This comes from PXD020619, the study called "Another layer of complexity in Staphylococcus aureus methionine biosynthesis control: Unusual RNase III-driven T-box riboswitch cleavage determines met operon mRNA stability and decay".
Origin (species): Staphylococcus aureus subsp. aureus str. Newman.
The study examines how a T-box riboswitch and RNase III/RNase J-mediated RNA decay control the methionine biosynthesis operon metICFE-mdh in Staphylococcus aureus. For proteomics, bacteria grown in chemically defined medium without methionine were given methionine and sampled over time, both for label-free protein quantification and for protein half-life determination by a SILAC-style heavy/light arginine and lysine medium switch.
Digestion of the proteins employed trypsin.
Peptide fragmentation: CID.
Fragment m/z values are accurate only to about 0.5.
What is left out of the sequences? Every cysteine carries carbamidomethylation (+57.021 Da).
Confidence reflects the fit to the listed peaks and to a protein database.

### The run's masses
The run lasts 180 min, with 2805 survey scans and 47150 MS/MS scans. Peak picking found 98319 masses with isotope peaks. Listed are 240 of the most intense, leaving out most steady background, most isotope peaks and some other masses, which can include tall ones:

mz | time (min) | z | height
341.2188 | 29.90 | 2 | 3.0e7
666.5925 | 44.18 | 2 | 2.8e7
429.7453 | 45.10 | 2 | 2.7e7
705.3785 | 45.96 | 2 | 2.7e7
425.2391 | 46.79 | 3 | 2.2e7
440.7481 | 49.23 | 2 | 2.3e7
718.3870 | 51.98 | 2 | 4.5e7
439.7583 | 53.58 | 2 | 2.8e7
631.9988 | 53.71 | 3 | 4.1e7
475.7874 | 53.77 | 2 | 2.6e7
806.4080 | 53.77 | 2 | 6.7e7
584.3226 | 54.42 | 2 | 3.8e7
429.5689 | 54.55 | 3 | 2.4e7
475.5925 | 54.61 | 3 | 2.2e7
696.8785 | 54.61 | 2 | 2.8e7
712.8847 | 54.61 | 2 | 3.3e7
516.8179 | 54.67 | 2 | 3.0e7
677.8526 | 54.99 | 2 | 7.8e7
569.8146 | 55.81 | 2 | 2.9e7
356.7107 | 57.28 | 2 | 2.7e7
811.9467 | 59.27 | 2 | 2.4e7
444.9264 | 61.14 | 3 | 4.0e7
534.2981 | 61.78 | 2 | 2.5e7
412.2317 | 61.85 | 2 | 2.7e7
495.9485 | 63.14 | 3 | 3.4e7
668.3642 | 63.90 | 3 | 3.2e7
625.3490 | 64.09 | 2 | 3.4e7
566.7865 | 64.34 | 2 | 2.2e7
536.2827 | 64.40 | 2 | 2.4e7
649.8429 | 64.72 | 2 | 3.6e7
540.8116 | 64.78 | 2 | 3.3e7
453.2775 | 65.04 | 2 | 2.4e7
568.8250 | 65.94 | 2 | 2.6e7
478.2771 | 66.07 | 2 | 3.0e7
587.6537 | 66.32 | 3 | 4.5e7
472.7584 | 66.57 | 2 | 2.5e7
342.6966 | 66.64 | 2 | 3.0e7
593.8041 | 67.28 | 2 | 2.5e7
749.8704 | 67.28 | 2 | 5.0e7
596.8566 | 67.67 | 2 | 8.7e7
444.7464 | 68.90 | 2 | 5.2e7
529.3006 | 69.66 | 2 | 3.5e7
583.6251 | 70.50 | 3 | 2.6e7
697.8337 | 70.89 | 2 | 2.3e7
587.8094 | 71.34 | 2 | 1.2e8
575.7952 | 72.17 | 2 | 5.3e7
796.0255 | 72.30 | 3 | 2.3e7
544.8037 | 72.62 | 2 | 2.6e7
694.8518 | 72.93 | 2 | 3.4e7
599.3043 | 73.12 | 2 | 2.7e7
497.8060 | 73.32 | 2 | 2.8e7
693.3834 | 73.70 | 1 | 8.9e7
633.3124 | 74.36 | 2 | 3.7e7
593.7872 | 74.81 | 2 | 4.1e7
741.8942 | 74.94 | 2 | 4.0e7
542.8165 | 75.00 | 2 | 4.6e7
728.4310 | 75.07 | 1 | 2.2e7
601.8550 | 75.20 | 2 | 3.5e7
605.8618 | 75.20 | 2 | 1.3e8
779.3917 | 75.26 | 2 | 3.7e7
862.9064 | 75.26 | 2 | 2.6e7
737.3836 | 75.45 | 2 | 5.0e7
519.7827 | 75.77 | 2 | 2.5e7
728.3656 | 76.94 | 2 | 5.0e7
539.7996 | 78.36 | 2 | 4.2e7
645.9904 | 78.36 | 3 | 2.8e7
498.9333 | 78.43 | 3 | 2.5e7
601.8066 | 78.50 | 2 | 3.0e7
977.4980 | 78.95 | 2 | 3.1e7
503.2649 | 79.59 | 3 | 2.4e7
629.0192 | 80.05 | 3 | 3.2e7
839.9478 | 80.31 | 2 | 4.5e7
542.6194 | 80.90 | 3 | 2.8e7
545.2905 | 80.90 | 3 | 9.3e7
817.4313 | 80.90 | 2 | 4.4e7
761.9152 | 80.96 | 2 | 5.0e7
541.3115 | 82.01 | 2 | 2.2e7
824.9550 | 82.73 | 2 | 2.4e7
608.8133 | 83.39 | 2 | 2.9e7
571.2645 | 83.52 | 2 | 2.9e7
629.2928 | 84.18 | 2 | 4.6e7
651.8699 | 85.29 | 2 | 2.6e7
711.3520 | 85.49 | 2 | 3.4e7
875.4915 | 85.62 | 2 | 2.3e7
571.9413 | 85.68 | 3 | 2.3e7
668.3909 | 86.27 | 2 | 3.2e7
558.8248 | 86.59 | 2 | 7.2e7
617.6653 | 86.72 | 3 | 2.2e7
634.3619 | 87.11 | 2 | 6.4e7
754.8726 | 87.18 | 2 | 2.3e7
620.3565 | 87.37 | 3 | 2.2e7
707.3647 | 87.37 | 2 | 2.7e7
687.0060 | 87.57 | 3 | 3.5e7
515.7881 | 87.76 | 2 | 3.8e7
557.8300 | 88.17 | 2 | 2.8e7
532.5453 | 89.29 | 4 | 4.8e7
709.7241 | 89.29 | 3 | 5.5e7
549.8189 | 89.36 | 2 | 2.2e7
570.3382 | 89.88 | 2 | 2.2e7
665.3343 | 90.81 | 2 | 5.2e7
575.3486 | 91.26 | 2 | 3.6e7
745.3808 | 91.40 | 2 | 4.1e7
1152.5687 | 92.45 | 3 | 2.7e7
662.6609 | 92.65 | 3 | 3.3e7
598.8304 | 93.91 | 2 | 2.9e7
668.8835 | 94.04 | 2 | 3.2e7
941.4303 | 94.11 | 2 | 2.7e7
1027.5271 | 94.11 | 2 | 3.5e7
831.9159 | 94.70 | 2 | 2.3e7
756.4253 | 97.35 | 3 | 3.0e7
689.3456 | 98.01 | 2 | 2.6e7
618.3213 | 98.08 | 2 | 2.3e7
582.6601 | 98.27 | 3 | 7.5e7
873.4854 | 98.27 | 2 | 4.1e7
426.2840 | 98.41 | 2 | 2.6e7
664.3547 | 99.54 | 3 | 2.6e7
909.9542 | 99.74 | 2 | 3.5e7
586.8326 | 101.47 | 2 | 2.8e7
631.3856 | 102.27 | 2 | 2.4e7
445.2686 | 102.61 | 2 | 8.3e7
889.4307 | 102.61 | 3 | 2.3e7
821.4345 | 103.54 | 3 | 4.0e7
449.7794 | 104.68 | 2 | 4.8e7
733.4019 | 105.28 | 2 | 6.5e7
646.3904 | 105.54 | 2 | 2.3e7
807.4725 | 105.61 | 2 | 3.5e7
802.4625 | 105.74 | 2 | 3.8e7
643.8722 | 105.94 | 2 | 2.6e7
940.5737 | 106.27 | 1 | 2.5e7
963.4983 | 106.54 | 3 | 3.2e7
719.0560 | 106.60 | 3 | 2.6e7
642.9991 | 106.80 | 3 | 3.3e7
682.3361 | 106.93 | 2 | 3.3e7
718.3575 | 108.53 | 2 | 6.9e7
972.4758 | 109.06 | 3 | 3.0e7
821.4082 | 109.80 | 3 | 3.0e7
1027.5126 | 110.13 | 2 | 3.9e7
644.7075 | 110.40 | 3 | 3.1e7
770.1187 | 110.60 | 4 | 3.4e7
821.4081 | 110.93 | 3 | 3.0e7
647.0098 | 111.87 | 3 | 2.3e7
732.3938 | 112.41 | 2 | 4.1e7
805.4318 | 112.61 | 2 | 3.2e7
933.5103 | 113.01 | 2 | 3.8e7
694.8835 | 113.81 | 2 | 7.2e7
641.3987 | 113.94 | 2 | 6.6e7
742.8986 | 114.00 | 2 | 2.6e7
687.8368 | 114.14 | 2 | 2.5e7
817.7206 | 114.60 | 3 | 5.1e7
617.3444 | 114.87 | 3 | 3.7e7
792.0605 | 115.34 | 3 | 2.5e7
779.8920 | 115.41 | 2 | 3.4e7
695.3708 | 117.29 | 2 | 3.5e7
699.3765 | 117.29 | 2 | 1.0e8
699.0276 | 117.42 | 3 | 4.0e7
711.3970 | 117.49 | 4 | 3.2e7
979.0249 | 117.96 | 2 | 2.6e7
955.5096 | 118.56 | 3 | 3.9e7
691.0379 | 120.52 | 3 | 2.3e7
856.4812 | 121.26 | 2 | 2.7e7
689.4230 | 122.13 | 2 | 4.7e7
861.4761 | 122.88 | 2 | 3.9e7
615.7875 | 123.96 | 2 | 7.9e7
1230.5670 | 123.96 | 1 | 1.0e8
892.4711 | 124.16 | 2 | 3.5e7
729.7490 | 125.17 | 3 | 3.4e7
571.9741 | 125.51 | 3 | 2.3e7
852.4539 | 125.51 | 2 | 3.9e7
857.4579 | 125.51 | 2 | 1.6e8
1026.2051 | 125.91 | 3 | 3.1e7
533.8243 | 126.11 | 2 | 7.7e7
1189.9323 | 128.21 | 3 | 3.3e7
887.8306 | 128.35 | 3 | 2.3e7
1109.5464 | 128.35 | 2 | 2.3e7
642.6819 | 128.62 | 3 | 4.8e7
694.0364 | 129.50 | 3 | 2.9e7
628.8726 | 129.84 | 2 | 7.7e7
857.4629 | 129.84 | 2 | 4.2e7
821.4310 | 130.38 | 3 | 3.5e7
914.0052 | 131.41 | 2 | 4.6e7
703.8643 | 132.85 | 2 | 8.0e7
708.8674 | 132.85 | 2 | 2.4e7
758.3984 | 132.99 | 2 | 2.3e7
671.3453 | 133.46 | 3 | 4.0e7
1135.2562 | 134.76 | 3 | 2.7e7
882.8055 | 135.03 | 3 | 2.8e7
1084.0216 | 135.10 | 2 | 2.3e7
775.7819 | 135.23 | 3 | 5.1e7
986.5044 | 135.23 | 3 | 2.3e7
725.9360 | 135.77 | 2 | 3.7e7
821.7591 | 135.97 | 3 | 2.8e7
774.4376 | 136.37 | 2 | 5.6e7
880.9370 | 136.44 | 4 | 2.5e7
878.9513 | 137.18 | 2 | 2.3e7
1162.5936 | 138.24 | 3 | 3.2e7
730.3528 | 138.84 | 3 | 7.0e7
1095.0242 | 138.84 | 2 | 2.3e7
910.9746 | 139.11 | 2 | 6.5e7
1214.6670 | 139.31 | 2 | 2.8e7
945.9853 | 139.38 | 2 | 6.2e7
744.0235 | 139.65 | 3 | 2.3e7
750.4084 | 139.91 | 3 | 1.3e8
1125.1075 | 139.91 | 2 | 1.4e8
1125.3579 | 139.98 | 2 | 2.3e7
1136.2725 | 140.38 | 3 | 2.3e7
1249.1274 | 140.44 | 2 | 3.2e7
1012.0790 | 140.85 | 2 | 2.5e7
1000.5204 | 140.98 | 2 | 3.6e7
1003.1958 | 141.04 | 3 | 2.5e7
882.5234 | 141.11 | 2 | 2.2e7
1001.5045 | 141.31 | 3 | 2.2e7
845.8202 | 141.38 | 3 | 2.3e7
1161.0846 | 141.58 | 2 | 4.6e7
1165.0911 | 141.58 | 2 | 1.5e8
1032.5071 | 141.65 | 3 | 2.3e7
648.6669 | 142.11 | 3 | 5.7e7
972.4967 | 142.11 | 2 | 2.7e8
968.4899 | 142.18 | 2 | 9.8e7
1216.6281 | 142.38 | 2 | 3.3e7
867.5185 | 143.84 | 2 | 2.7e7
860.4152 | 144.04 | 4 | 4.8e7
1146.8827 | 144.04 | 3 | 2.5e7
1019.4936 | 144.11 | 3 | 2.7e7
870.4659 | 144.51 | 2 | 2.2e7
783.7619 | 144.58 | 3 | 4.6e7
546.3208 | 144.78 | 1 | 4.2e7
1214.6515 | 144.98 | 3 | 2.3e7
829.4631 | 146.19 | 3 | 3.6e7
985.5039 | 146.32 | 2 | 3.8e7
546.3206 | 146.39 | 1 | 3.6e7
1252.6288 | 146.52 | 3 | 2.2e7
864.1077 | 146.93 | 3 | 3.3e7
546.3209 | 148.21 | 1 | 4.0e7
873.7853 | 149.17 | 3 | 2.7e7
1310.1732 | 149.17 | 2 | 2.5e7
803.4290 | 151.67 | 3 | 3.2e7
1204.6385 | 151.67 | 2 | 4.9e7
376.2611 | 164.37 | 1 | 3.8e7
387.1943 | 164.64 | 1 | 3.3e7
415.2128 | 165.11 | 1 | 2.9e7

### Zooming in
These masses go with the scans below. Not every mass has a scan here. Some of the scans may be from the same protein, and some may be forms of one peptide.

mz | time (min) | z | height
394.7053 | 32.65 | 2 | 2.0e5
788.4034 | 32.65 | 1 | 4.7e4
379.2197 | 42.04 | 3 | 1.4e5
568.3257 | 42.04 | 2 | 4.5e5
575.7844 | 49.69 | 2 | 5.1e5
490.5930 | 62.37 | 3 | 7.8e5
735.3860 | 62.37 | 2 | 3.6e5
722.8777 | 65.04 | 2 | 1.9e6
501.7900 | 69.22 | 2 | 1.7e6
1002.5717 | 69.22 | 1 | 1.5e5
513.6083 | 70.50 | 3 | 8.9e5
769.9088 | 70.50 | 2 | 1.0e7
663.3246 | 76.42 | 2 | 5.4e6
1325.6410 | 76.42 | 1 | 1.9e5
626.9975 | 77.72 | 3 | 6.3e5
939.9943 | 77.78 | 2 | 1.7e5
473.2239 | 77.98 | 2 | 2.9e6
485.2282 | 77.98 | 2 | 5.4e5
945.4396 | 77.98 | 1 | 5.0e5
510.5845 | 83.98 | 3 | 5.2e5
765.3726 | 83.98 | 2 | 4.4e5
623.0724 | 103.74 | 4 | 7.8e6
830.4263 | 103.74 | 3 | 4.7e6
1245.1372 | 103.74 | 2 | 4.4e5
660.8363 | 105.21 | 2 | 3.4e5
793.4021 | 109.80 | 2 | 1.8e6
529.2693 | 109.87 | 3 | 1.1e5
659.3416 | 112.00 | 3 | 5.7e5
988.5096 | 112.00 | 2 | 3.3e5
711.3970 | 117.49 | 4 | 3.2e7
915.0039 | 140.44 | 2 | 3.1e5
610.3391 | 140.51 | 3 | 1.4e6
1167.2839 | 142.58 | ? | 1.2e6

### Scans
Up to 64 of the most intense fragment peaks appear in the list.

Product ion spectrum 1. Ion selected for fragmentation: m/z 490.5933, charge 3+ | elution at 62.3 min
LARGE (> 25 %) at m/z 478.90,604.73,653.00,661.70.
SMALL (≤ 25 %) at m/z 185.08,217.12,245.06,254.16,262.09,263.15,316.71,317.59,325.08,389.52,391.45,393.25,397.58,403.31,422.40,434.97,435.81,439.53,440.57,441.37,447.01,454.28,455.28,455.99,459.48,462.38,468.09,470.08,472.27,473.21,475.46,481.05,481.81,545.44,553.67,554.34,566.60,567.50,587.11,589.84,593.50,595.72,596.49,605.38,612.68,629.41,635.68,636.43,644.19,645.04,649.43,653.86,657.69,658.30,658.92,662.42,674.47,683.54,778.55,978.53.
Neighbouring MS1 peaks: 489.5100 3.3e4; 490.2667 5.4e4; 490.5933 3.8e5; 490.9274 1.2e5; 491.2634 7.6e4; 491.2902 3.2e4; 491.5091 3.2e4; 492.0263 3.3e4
Peak labels: 604.73 = y10++ | 653.00 = y11-H2O++ | 661.70 = y11++ | 595.72 = y10-H2O++ | 262.09 = b2 | 554.34 = y9++ | 440.57 = y7++ | 245.06 = b2-NH3 | 658.30 = b11++ | 649.43 = y5 | 778.55 = y6 | 422.40 = y3
Likeliest peptide: FNTEVTENLMK[+8.0142]K[+8.0142]
Estimated confidence: 99%
Protein: Large ribosomal subunit protein uL5 (rplE, A6QJ80)

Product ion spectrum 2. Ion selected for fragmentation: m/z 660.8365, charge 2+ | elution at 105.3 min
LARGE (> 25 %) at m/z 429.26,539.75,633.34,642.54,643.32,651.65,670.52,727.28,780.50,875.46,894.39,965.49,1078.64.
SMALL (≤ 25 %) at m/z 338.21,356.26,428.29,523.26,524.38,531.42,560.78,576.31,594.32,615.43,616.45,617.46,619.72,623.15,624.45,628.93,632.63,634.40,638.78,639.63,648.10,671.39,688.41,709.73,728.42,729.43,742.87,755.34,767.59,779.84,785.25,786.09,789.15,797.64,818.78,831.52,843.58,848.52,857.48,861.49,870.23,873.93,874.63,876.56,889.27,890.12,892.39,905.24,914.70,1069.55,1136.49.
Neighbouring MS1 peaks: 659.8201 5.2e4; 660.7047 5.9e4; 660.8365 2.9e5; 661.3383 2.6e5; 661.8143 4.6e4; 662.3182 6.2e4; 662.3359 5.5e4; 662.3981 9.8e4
Peak labels: 429.26 = y3 | 633.34 = y5 | 894.39 = y7 | 780.50 = y6 | 965.49 = y8 | 539.75 = y9++ | 651.65 = prec-H2O++ | 1078.64 = y9 | 875.46 = b8-NH3 | 338.21 = b3-H2O | 892.39 = b8 | 1136.49 = b10 | 576.31 = y4 | 876.56 = b8-NH3 13C | 688.41 = b6 | 523.26 = b5-H2O | 356.26 = b3 | 634.40 = y5 13C
Likeliest peptide: ELLANFGM[+15.9949]PFR[+10.0083]
Estimated confidence: 99%
Protein: Large ribosomal subunit protein uL5 (rplE, A6QJ80)

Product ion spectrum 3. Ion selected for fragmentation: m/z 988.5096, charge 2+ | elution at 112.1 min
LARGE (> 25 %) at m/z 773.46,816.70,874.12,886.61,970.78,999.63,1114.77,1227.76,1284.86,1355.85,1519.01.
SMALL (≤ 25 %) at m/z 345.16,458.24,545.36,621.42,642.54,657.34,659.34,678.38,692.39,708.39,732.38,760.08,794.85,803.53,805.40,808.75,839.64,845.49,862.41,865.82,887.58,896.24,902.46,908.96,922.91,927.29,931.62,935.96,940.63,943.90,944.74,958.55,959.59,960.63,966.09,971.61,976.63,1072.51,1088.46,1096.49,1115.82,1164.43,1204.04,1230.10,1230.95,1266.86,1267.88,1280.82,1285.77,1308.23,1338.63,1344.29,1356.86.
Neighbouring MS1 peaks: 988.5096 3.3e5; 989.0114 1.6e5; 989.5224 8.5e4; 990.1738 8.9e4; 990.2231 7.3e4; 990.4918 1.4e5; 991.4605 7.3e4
Peak labels: 1284.86 = y11 | 1114.77 = y9 | 999.63 = y8 | 874.12 = y15++ | 816.70 = y14++ | 1355.85 = y12 | 773.46 = y6 | 886.61 = y7 | 1519.01 = y13 | 1227.76 = y10 | 1285.77 = y11 13C | 760.08 = y13++ | 1115.82 = y9 13C | 659.34 = y5 | 621.42 = b5 | 1072.51 = b10-H2O | 931.62 = y16++ | 1266.86 = y11-H2O | 845.49 = b8-NH3 | 1267.88 = y11-H2O 13C | 692.39 = b6 | 732.38 = b7-NH3 | 545.36 = y4 | 1356.86 = y12 13C | 887.58 = y7 13C | 862.41 = b8 | 345.16 = b3 | 458.24 = b4
Likeliest peptide: NDDLYAGIDLINNKLER
Estimated confidence: 99%
Protein: Ribosome hibernation promotion factor (hpf, Q99VM3)

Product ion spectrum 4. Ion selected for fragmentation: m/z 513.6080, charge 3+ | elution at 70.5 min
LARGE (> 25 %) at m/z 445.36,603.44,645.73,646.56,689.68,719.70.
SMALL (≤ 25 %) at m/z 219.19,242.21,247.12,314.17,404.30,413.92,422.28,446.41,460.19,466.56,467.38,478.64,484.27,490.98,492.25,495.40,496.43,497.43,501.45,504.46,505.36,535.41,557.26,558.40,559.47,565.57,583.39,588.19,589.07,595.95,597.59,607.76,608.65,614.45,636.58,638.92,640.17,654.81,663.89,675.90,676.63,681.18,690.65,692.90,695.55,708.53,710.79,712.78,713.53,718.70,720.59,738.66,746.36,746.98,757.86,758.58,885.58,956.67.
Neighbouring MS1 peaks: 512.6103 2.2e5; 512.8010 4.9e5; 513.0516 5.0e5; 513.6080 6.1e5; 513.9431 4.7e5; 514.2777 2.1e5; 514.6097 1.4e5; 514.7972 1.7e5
Peak labels: 484.27 = y4 | 413.92 = y8++ | 663.89 = y13++ | 583.39 = y5 | 467.38 = y4-NH3 | 242.21 = y2 | 692.90 = b14++ | 885.58 = b9 | 956.67 = b10
Likeliest peptide: IVVNMGVGDAVQNSK[+8.0142]
Estimated confidence: 85%
Close rivals: something unlisted, probability 15%
Protein: Large ribosomal subunit protein uL5 (rplE, A6QJ80)

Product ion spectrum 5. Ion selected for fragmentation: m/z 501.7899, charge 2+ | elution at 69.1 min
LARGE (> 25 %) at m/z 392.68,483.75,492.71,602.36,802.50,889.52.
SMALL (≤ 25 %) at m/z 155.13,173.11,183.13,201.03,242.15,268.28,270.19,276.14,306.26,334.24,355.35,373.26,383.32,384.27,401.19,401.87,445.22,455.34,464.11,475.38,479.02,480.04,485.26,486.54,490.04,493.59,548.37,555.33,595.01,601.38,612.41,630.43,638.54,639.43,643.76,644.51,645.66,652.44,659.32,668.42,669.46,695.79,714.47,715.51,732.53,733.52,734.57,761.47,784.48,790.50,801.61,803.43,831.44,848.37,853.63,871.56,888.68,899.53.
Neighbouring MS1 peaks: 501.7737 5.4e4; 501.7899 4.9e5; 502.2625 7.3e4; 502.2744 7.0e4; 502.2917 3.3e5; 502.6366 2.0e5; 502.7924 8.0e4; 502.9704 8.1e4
Peak labels: 802.50 = y7 | 602.36 = y5 | 492.71 = prec-H2O++ | 889.52 = y8 | 201.03 = b2 | 715.51 = y6 | 383.32 = b4-H2O | 784.48 = y7-H2O | 173.11 = a2 | 242.15 = y2 | 455.34 = y4 | 270.19 = b3-H2O | 155.13 = y1 | 401.19 = b4 | 183.13 = b2-H2O | 373.26 = a4 | 761.47 = b7 | 871.56 = y8-H2O | 548.37 = b5 | 445.22 = y8++ | 848.37 = b8 | 831.44 = b8-NH3 | 803.43 = y7 13C
Likeliest peptide: ISSLFNVSK[+8.0142]
Estimated confidence: 99%
Protein: Phage repressor (NWMN_1812, A0A0H3K9C9)

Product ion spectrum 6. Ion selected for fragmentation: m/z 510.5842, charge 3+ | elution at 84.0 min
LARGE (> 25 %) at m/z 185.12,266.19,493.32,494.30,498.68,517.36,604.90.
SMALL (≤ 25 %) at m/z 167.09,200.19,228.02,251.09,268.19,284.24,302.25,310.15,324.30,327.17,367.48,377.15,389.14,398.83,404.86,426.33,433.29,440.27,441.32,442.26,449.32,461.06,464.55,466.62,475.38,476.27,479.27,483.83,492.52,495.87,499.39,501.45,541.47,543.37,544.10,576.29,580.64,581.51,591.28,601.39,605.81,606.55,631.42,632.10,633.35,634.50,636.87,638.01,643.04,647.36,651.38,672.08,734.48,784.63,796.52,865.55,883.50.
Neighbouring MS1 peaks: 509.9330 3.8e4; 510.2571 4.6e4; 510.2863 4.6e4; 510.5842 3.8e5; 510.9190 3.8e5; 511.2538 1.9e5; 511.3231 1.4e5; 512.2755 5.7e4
Peak labels: 517.36 = y9-H2O++ | 479.27 = b4 | 633.35 = y5 | 541.47 = b10-H2O++ | 647.36 = b6 | 442.26 = y7++ | 440.27 = b8-H2O++ | 883.50 = y7 | 324.30 = b6++ | 398.83 = y6++ | 302.25 = y2 | 796.52 = y6 | 634.50 = y5 13C | 576.29 = b5 | 734.48 = b7 | 284.24 = y2-H2O | 251.09 = b2 | 449.32 = b8++
Likeliest peptide: LHLDPASYSDEFK[+8.0142]
Estimated confidence: 99%
Protein: Phage repressor (NWMN_1812, A0A0H3K9C9)

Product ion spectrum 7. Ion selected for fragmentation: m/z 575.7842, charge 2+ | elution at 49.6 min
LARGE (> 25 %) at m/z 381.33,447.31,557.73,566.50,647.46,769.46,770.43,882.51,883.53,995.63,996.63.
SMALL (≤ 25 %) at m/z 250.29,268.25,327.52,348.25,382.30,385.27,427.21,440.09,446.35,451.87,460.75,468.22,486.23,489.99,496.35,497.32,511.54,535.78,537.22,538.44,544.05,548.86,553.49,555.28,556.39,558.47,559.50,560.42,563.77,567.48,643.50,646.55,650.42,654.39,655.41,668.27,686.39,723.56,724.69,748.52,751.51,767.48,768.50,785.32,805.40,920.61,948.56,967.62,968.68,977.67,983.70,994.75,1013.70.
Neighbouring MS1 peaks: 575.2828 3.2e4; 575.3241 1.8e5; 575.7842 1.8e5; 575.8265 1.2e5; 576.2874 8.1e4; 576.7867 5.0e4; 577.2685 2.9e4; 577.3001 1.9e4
Peak labels: 566.50 = prec-H2O++ | 647.46 = y5 | 447.31 = y3 | 348.25 = y2 | 486.23 = b5-H2O | 560.42 = y4 | 920.61 = y8 | 805.40 = y7 | 686.39 = b7-H2O | 385.27 = b4-H2O | 748.52 = y6 | 948.56 = b9-H2O
Likeliest peptide: ETDGTSIVYR[+10.0083]
Estimated confidence: 99%
Protein: Ribosome hibernation promotion factor (hpf, Q99VM3)

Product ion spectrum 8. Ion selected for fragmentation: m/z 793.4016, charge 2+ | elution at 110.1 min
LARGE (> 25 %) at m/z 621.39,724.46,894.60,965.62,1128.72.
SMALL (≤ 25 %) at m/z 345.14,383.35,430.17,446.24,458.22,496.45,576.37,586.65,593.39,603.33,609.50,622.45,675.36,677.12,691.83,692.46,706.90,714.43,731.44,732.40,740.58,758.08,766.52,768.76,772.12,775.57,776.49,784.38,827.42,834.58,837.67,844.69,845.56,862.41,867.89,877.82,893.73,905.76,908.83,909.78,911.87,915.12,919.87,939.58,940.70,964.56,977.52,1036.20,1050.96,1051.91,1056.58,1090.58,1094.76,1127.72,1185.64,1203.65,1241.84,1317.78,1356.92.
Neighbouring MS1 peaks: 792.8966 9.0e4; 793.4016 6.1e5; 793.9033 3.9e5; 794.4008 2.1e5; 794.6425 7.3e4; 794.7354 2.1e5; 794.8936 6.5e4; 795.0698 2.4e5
Against scan 3, this peptide measures about 390.22 Da lighter. The peaks in common include that scan's b3, b4, b5, b6 and b8. Shifted by that mass: scan 3's y6 to 383.35 (y3 here), y7 to 496.45 (y4 here), y8 to 609.50 (y5 here), y9 to 724.46 (y6 here), y10 to 837.67 (y7 here).
Peak labels: 965.62 = y9 | 894.60 = y8 | 1128.72 = y10 | 724.46 = y6 | 621.39 = b5 | 692.46 = b6 | 1203.65 = b11 | 862.41 = b8 | 345.14 = b3 | 383.35 = y3 | 458.22 = b4 | 837.67 = y7 | 675.36 = b6-NH3 | 609.50 = y5 | 1090.58 = b10 | 496.45 = y4 | 1241.84 = y11 | 732.40 = b7-NH3 | 977.52 = b9 | 845.56 = b8-NH3 | 1356.92 = y12 | 731.44 = b7-H2O | 1317.78 = b12 | 834.58 = a8 | 1185.64 = b11-H2O | 593.39 = a5 | 622.45 = b5 13C | 603.33 = b5-H2O
Likeliest peptide: NDDLYAGIDLINNK[+8.0142]
Estimated confidence: 99%
Protein: Ribosome hibernation promotion factor (hpf, Q99VM3)

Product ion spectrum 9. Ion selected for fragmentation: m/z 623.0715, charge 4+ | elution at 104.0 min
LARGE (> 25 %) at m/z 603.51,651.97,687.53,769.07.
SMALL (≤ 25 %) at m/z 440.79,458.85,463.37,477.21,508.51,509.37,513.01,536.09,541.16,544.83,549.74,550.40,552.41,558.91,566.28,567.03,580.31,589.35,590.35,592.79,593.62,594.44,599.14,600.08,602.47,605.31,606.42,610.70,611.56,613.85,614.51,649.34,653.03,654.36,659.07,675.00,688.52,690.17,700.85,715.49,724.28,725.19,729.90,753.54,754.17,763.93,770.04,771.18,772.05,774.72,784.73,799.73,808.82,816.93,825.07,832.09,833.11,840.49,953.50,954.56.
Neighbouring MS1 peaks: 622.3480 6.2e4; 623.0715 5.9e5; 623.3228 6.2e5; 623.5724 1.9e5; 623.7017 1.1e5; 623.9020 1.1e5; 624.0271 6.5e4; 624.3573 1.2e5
Peak labels: 651.97 = y11++ | 687.53 = y12++ | 769.07 = y13++ | 513.01 = y13+++ | 594.44 = b10++ | 558.91 = b9++ | 953.50 = b8 | 763.93 = y19+++ | 567.03 = y9++ | 954.56 = b8 13C
Likeliest peptide: AEER[+10.0083]NDDLYAGIDLINNK[+8.0142]LER[+10.0083]
Estimated confidence: 99%
Protein: Ribosome hibernation promotion factor (hpf, Q99VM3)

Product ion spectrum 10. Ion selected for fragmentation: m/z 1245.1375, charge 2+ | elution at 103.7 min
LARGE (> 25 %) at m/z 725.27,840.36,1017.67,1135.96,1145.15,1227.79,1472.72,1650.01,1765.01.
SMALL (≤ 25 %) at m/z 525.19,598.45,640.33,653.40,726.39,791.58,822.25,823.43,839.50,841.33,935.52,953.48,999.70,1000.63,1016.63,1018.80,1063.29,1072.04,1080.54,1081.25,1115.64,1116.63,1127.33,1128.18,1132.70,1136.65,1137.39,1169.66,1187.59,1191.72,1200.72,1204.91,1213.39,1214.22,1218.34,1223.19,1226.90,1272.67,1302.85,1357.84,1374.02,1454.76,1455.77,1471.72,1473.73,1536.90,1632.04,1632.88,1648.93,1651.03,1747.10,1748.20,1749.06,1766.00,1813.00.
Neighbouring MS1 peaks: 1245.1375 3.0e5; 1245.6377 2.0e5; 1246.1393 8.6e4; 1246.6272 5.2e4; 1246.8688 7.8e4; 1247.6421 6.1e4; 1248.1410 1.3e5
Peak labels: 1017.67 = y8 | 1145.15 = y19++ | 1472.72 = b13 | 1650.01 = y14 | 840.36 = b7 | 1227.79 = y10-H2O | 725.27 = b6 | 1765.01 = y15 | 1080.54 = y18++ | 1651.03 = y14 13C | 1473.73 = b13 13C | 1374.02 = y12 | 1536.90 = y13 | 1018.80 = y8 13C | 1302.85 = y11 | 841.33 = b7 13C | 1632.88 = y14-NH3 | 1747.10 = y15-H2O | 1116.63 = b9 | 1000.63 = y8-NH3 | 999.70 = y8-H2O | 1766.00 = y15 13C | 1115.64 = y9-NH3 | 823.43 = b7-NH3 | 1200.72 = y20-H2O++ | 1187.59 = b10 | 1132.70 = y9 | 1632.04 = y14-H2O | 726.39 = b6 13C | 1454.76 = b13-H2O | 953.48 = b8 | 822.25 = b7-H2O | 791.58 = y6 | 935.52 = b8-H2O | 1813.00 = b16 | 1748.20 = y15-H2O 13C | 1169.66 = b10-H2O
Likeliest peptide: AEER[+10.0083]NDDLYAGIDLINNK[+8.0142]LER[+10.0083]
Estimated confidence: 99%
Protein: Ribosome hibernation promotion factor (hpf, Q99VM3)

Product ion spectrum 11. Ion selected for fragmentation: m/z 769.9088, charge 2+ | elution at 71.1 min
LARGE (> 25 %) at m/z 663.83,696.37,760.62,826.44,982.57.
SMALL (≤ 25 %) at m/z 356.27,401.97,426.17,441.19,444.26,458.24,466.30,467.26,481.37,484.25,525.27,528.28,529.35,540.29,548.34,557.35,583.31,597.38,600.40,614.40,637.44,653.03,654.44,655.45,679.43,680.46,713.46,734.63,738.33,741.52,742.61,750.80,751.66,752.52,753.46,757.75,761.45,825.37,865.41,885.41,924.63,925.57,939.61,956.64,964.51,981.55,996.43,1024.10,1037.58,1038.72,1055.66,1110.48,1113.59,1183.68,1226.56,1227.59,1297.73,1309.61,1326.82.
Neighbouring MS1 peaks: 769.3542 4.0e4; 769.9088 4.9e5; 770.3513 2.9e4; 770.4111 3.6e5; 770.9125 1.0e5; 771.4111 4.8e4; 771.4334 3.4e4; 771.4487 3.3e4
The same neutral mass as scan 4, in a different charge state. Shared peaks include that scan's b9, b10, y4, y5 and y13++.
Peak labels: 826.44 = y8 | 982.57 = y10 | 760.62 = prec-H2O++ | 663.83 = y13++ | 696.37 = b7-NH3 | 1227.59 = y12 | 484.25 = y4 | 557.35 = b5 | 752.52 = b8-H2O | 713.46 = b7 | 583.31 = y5 | 654.44 = y6 | 1113.59 = y11 | 614.40 = b6 | 1055.66 = b11 | 925.57 = y9 | 1326.82 = y13 | 597.38 = b6-NH3 | 1183.68 = b12 | 655.45 = y6 13C | 1297.73 = b13 | 356.27 = y3 | 956.64 = b10 | 885.41 = b9 | 540.29 = b5-NH3 | 466.30 = y4-H2O | 939.61 = b10-NH3 | 1037.58 = b11-H2O | 637.44 = y6-NH3 | 1309.61 = y13-NH3 | 964.51 = y10-H2O
Likeliest peptide: IVVNMGVGDAVQNSK[+8.0142]
Estimated confidence: 99%
Protein: Large ribosomal subunit protein uL5 (rplE, A6QJ80)

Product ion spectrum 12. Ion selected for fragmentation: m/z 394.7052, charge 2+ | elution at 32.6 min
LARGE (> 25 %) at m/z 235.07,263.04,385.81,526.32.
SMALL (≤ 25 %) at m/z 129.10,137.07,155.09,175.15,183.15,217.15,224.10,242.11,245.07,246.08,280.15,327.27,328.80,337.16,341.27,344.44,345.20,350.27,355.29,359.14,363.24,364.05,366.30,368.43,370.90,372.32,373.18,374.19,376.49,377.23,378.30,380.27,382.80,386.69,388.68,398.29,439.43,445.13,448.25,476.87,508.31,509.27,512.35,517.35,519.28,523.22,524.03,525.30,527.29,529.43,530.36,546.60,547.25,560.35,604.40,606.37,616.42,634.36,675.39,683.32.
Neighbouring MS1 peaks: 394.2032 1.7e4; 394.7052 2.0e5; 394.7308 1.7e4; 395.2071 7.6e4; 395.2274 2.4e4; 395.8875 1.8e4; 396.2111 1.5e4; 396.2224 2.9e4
Peak labels: 526.32 = y5 | 235.07 = a2 | 385.81 = prec-H2O++ | 263.04 = b2 | 242.11 = y2 | 547.25 = b5 | 373.18 = b3-H2O | 509.27 = y5-NH3 | 337.16 = y6++ | 224.10 = y2-H2O | 606.37 = a6 | 634.36 = b6 | 137.07 = y1-H2O | 363.24 = a3 | 155.09 = y1 | 448.25 = b4 | 508.31 = y5-H2O | 519.28 = a5 | 341.27 = y3 | 527.29 = y5 13C
Likeliest peptide: DFQGVSK[+8.0142]
Estimated confidence: 99%
Protein: Large ribosomal subunit protein uL5 (rplE, A6QJ80)

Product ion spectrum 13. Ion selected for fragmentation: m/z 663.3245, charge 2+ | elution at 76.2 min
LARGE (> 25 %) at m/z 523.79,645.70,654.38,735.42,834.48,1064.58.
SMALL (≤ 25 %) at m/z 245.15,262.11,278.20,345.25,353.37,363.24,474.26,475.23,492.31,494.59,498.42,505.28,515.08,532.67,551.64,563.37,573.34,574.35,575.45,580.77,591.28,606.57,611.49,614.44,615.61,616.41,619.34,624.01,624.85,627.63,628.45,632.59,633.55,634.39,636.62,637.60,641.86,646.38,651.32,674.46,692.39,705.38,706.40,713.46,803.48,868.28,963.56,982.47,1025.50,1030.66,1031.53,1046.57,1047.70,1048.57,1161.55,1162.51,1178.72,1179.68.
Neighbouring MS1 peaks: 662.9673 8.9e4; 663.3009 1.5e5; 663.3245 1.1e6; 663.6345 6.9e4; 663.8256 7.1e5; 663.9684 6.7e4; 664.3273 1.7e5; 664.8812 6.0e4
Relative to scan 1, the neutral mass is about 144.12 Da lighter. The peaks in common include scan 1's b2. Moved by the same mass: that scan's y3 to 278.20 (y2 here), y5 to 505.28 (y4 here), y6 to 634.39 (y5 here).
Peak labels: 654.38 = prec-H2O++ | 735.42 = y6 | 1064.58 = y9 | 834.48 = y7 | 523.79 = y9-H2O++ | 963.56 = y8 | 1046.57 = y9-H2O | 262.11 = b2 | 634.39 = y5 | 573.34 = b5-H2O | 591.28 = b5 | 474.26 = b4-H2O | 505.28 = y4 | 492.31 = b4 | 245.15 = b2-NH3 | 278.20 = y2 | 803.48 = b7-H2O | 674.46 = b6-H2O | 1179.68 = b10 | 363.24 = b3 | 345.25 = b3-H2O | 563.37 = a5 | 1031.53 = b9-NH3 | 1178.72 = y10 | 692.39 = b6 | 1047.70 = y9-H2O 13C | 1048.57 = b9
Likeliest peptide: FNTEVTENLMK
Estimated confidence: 99%
Protein: Large ribosomal subunit protein uL5 (rplE, A6QJ80)

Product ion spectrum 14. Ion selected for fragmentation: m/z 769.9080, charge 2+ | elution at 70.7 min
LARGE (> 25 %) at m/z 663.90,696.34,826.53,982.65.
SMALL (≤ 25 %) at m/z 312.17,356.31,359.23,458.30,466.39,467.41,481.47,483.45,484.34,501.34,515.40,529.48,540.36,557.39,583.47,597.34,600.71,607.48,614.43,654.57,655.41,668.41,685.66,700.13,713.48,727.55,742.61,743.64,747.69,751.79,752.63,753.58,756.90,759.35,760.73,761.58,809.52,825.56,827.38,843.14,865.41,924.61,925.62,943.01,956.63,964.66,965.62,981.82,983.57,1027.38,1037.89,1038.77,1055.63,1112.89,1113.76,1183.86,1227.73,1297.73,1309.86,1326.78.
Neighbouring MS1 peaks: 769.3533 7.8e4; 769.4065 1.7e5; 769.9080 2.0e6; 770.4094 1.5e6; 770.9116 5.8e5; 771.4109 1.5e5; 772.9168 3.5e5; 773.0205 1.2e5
The same neutral mass as scan 4, at another charge and at about the same time. Shared peaks include scan 4's b10, y4, y5 and y13++.
Peak labels: 826.53 = y8 | 982.65 = y10 | 663.90 = y13++ | 1113.76 = y11 | 713.48 = b7 | 1227.73 = y12 | 654.57 = y6 | 557.39 = b5 | 1055.63 = b11 | 614.43 = b6 | 583.47 = y5 | 1326.78 = y13 | 925.62 = y9 | 484.34 = y4 | 597.34 = b6-NH3 | 752.63 = b8-H2O | 655.41 = y6 13C | 356.31 = y3 | 956.63 = b10 | 540.36 = b5-NH3 | 466.39 = y4-H2O | 1038.77 = b11-NH3 | 1183.86 = b12 | 1297.73 = b13 | 809.52 = y8-NH3 | 827.38 = y8 13C | 983.57 = y10 13C | 529.48 = a5 | 965.62 = y10-NH3 | 964.66 = y10-H2O | 742.61 = a8
Likeliest peptide: IVVNMGVGDAVQNSK[+8.0142]
Estimated confidence: 99%
Protein: Large ribosomal subunit protein uL5 (rplE, A6QJ80)

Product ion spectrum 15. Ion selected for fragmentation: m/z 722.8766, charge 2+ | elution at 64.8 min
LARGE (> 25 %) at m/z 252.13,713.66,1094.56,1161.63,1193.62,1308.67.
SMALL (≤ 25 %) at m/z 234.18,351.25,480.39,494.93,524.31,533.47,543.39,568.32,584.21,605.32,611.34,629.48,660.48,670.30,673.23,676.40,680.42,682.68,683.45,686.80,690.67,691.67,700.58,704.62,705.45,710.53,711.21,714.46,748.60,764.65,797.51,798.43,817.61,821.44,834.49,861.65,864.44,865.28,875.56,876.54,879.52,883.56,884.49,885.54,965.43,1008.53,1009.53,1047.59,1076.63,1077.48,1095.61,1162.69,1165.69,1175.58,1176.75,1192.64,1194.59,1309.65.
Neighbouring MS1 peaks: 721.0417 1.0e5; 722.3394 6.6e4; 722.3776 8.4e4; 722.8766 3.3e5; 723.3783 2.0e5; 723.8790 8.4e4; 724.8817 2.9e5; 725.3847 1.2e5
Peak labels: 1193.62 = b10 | 713.66 = prec-H2O++ | 1308.67 = y11 | 1161.63 = y10 | 252.13 = y2 | 1094.56 = b9 | 884.49 = y8 | 1047.59 = y9 | 1194.59 = b10 13C | 710.53 = y6 | 351.25 = y3 | 1175.58 = b10-H2O | 234.18 = y2-H2O | 797.51 = y7 | 1162.69 = y10 13C | 1309.65 = y11 13C | 834.49 = b7 | 611.34 = y5 | 965.43 = b8 | 1076.63 = b9-H2O | 533.47 = a4 | 1095.61 = b9 13C | 1176.75 = b10-H2O 13C | 543.39 = b4-H2O | 524.31 = y9++ | 798.43 = y7 13C | 480.39 = y4 | 885.54 = y8 13C
Likeliest peptide: K[+8.0142]FNYSSVMEVPK[+8.0142]
Estimated confidence: 99%
Protein: Large ribosomal subunit protein uL5 (rplE, A6QJ80)

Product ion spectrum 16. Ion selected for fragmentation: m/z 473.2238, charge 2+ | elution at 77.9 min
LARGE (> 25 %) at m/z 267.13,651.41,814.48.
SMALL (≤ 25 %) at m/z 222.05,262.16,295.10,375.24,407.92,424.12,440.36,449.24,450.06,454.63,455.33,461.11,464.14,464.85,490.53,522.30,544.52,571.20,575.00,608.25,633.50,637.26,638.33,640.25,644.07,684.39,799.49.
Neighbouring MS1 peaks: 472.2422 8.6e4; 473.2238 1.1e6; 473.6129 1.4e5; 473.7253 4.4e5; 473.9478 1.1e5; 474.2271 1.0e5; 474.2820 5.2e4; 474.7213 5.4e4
Peak labels: 651.41 = y5 | 814.48 = y6 | 267.13 = a2 | 295.10 = b2 | 522.30 = y4 | 464.14 = prec-H2O++ | 424.12 = b3 | 684.39 = b5 | 799.49 = b6 | 262.16 = y2 | 375.24 = y3 | 571.20 = b4
Likeliest peptide: MYEFLDK
Estimated confidence: 99%
Protein: Large ribosomal subunit protein uL5 (rplE, A6QJ80)

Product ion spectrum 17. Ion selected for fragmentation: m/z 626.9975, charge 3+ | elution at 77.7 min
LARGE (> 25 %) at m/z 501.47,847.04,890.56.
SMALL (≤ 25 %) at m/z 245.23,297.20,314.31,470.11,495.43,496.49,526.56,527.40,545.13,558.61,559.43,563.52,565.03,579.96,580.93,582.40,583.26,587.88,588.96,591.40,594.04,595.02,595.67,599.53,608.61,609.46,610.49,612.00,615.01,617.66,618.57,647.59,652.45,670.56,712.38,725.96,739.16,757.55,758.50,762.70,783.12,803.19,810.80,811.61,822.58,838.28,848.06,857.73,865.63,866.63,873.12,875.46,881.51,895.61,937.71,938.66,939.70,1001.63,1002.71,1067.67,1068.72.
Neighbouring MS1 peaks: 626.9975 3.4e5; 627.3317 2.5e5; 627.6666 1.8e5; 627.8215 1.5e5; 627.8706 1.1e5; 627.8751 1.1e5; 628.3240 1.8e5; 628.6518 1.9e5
Peak labels: 847.04 = y15++ | 890.56 = y16++ | 811.61 = y14++ | 783.12 = y13++ | 565.03 = y15+++ | 881.51 = y16-H2O++ | 594.04 = y16+++ | 725.96 = y12++ | 297.20 = b4-H2O
Likeliest peptide: VSAGNFEEVAIDNEK[+8.0142]LK[+8.0142]
Estimated confidence: 99%
Protein: Phage repressor (NWMN_1812, A0A0H3K9C9)

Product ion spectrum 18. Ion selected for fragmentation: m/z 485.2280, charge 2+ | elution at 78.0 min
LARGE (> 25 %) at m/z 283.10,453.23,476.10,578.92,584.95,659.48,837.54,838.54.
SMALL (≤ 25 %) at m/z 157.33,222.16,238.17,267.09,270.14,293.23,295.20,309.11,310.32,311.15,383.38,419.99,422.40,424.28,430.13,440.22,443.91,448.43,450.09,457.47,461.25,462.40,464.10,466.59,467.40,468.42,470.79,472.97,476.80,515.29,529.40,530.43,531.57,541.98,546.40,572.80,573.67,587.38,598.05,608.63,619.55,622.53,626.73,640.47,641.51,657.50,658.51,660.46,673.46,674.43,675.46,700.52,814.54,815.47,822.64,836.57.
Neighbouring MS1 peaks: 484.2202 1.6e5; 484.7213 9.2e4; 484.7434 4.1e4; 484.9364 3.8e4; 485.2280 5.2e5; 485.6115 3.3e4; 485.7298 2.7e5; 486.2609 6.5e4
Peak labels: 659.48 = y5 | 283.10 = a2 | 476.10 = prec-H2O++ | 530.43 = y4 | 311.15 = b2 | 660.46 = y5 13C | 440.22 = b3 | 641.51 = y5-H2O | 383.38 = y3 | 815.47 = b6 | 587.38 = b4 | 700.52 = b5 | 531.57 = y4 13C | 293.23 = b2-H2O
Likeliest peptide: M[+15.9949]YEFLDK[+8.0142]
Estimated confidence: 99%
Protein: Large ribosomal subunit protein uL5 (rplE, A6QJ80)

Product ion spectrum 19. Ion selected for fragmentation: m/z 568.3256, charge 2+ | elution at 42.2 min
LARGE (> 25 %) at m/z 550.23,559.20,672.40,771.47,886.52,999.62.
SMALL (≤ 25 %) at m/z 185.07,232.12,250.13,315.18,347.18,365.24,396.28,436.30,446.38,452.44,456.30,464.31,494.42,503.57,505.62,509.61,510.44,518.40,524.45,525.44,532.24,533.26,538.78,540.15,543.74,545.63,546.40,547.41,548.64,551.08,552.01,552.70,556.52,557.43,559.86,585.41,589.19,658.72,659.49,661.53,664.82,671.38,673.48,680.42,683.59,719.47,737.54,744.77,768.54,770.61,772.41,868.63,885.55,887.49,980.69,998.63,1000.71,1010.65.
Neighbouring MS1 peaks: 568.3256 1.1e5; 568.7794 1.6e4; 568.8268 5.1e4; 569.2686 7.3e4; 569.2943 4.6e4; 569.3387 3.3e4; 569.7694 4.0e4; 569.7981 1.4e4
Peak labels: 559.20 = prec-H2O++ | 886.52 = y8 | 999.62 = y9 | 672.40 = y6 | 771.47 = y7 | 456.30 = y4 | 887.49 = y8 13C | 585.41 = y5 | 365.24 = b3 | 347.18 = b3-H2O | 1000.71 = y9 13C | 533.26 = b5-H2O | 464.31 = b4 | 673.48 = y6 13C | 772.41 = y7 13C | 436.30 = a4 | 680.42 = b6 | 446.38 = b4-H2O | 737.54 = b7 | 185.07 = y1 | 719.47 = b7-H2O
Likeliest peptide: K[+8.0142]LDVSEGTIR[+10.0083]
Estimated confidence: 99%
Protein: Phage repressor (NWMN_1812, A0A0H3K9C9)

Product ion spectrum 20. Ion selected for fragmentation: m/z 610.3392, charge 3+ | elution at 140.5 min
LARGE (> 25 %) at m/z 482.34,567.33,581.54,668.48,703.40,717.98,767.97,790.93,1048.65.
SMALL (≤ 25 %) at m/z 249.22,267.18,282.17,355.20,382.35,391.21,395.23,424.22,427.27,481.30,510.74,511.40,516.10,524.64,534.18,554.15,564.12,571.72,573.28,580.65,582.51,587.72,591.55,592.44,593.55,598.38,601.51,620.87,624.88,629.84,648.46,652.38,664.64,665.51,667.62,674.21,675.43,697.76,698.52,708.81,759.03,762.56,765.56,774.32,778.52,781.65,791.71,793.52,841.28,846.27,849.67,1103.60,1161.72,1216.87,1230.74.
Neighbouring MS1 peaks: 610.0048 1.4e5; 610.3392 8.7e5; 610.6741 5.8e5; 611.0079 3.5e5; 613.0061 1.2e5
Peak labels: 668.48 = y6 | 482.34 = y4 | 767.97 = y13++ | 581.54 = y5 or b9++ | 1048.65 = b8 | 703.40 = y12++ | 717.98 = b12++ | 395.23 = y3 | 665.51 = b11-H2O++ | 849.67 = y14++ | 781.65 = y7 | 759.03 = y13-H2O++ | 624.88 = b10++ | 1161.72 = b9 | 267.18 = a2 | 765.56 = b13-H2O++ | 424.22 = b3 | 1230.74 = b10-H2O | 282.17 = y2 | 629.84 = y11++
Likeliest peptide: MYEFLDK[+8.0142]LISVSLPR[+10.0083]
Estimated confidence: 99%
Protein: Large ribosomal subunit protein uL5 (rplE, A6QJ80)

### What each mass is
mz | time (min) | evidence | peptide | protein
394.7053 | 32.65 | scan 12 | DFQGVSK[+8.0142] | rplE
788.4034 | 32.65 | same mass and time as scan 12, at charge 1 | DFQGVSK[+8.0142] | rplE
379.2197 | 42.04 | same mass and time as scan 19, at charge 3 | K[+8.0142]LDVSEGTIR[+10.0083] | Phage repressor (A0A0H3K9C9)
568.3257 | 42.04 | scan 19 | K[+8.0142]LDVSEGTIR[+10.0083] | Phage repressor (A0A0H3K9C9)
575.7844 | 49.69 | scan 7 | ETDGTSIVYR[+10.0083] | hpf
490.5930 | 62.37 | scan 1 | FNTEVTENLMK[+8.0142]K[+8.0142] | rplE
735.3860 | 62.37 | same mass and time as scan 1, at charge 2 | FNTEVTENLMK[+8.0142]K[+8.0142] | rplE
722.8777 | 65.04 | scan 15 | K[+8.0142]FNYSSVMEVPK[+8.0142] | rplE
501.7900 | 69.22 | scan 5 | ISSLFNVSK[+8.0142] | Phage repressor (A0A0H3K9C9)
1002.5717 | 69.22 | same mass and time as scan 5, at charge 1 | ISSLFNVSK[+8.0142] | Phage repressor (A0A0H3K9C9)
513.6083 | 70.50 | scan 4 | IVVNMGVGDAVQNSK[+8.0142] | rplE
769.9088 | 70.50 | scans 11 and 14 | IVVNMGVGDAVQNSK[+8.0142] | rplE
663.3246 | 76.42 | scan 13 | FNTEVTENLMK | rplE
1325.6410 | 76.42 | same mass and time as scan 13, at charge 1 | FNTEVTENLMK | rplE
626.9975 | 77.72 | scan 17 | VSAGNFEEVAIDNEK[+8.0142]LK[+8.0142] | Phage repressor (A0A0H3K9C9)
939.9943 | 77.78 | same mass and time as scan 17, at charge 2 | VSAGNFEEVAIDNEK[+8.0142]LK[+8.0142] | Phage repressor (A0A0H3K9C9)
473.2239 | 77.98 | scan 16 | MYEFLDK | rplE
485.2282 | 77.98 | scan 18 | M[+15.9949]YEFLDK[+8.0142] | rplE
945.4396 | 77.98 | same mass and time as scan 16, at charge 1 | MYEFLDK | rplE
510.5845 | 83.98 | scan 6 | LHLDPASYSDEFK[+8.0142] | Phage repressor (A0A0H3K9C9)
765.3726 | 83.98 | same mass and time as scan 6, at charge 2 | LHLDPASYSDEFK[+8.0142] | Phage repressor (A0A0H3K9C9)
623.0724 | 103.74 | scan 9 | AEER[+10.0083]NDDLYAGIDLINNK[+8.0142]LER[+10.0083] | hpf
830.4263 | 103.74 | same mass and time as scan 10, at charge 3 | AEER[+10.0083]NDDLYAGIDLINNK[+8.0142]LER[+10.0083] | hpf
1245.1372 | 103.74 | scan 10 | AEER[+10.0083]NDDLYAGIDLINNK[+8.0142]LER[+10.0083] | hpf
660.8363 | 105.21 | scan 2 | ELLANFGM[+15.9949]PFR[+10.0083] | rplE
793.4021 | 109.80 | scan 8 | NDDLYAGIDLINNK[+8.0142] | hpf
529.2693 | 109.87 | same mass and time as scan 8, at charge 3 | NDDLYAGIDLINNK[+8.0142] | hpf
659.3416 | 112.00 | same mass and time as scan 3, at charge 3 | NDDLYAGIDLINNKLER | hpf
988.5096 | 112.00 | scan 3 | NDDLYAGIDLINNKLER | hpf
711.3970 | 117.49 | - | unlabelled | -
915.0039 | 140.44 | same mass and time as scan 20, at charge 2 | MYEFLDK[+8.0142]LISVSLPR[+10.0083] | rplE
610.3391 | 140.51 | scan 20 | MYEFLDK[+8.0142]LISVSLPR[+10.0083] | rplE
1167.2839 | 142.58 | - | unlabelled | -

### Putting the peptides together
- Scans 1, 2, 4, 11, 12, 13, 14, 15, 16, 18 and 20: 8 peptides of Large ribosomal subunit protein uL5 (rplE, A6QJ80). These scans cover residues 8-30, 34-48, 96-110, 113-119 and 168-178 of its 179 residues.
- Scans 3, 7, 8, 9 and 10: 4 peptides of Ribosome hibernation promotion factor (hpf, Q99VM3). These scans cover residues 67-87 and 167-176 of its 190 residues.
- Scans 5, 6, 17 and 19: 4 peptides of Phage repressor (NWMN_1812, A0A0H3K9C9). These scans cover residues 24-33, 50-58, 85-101 and 174-186 of its 212 residues.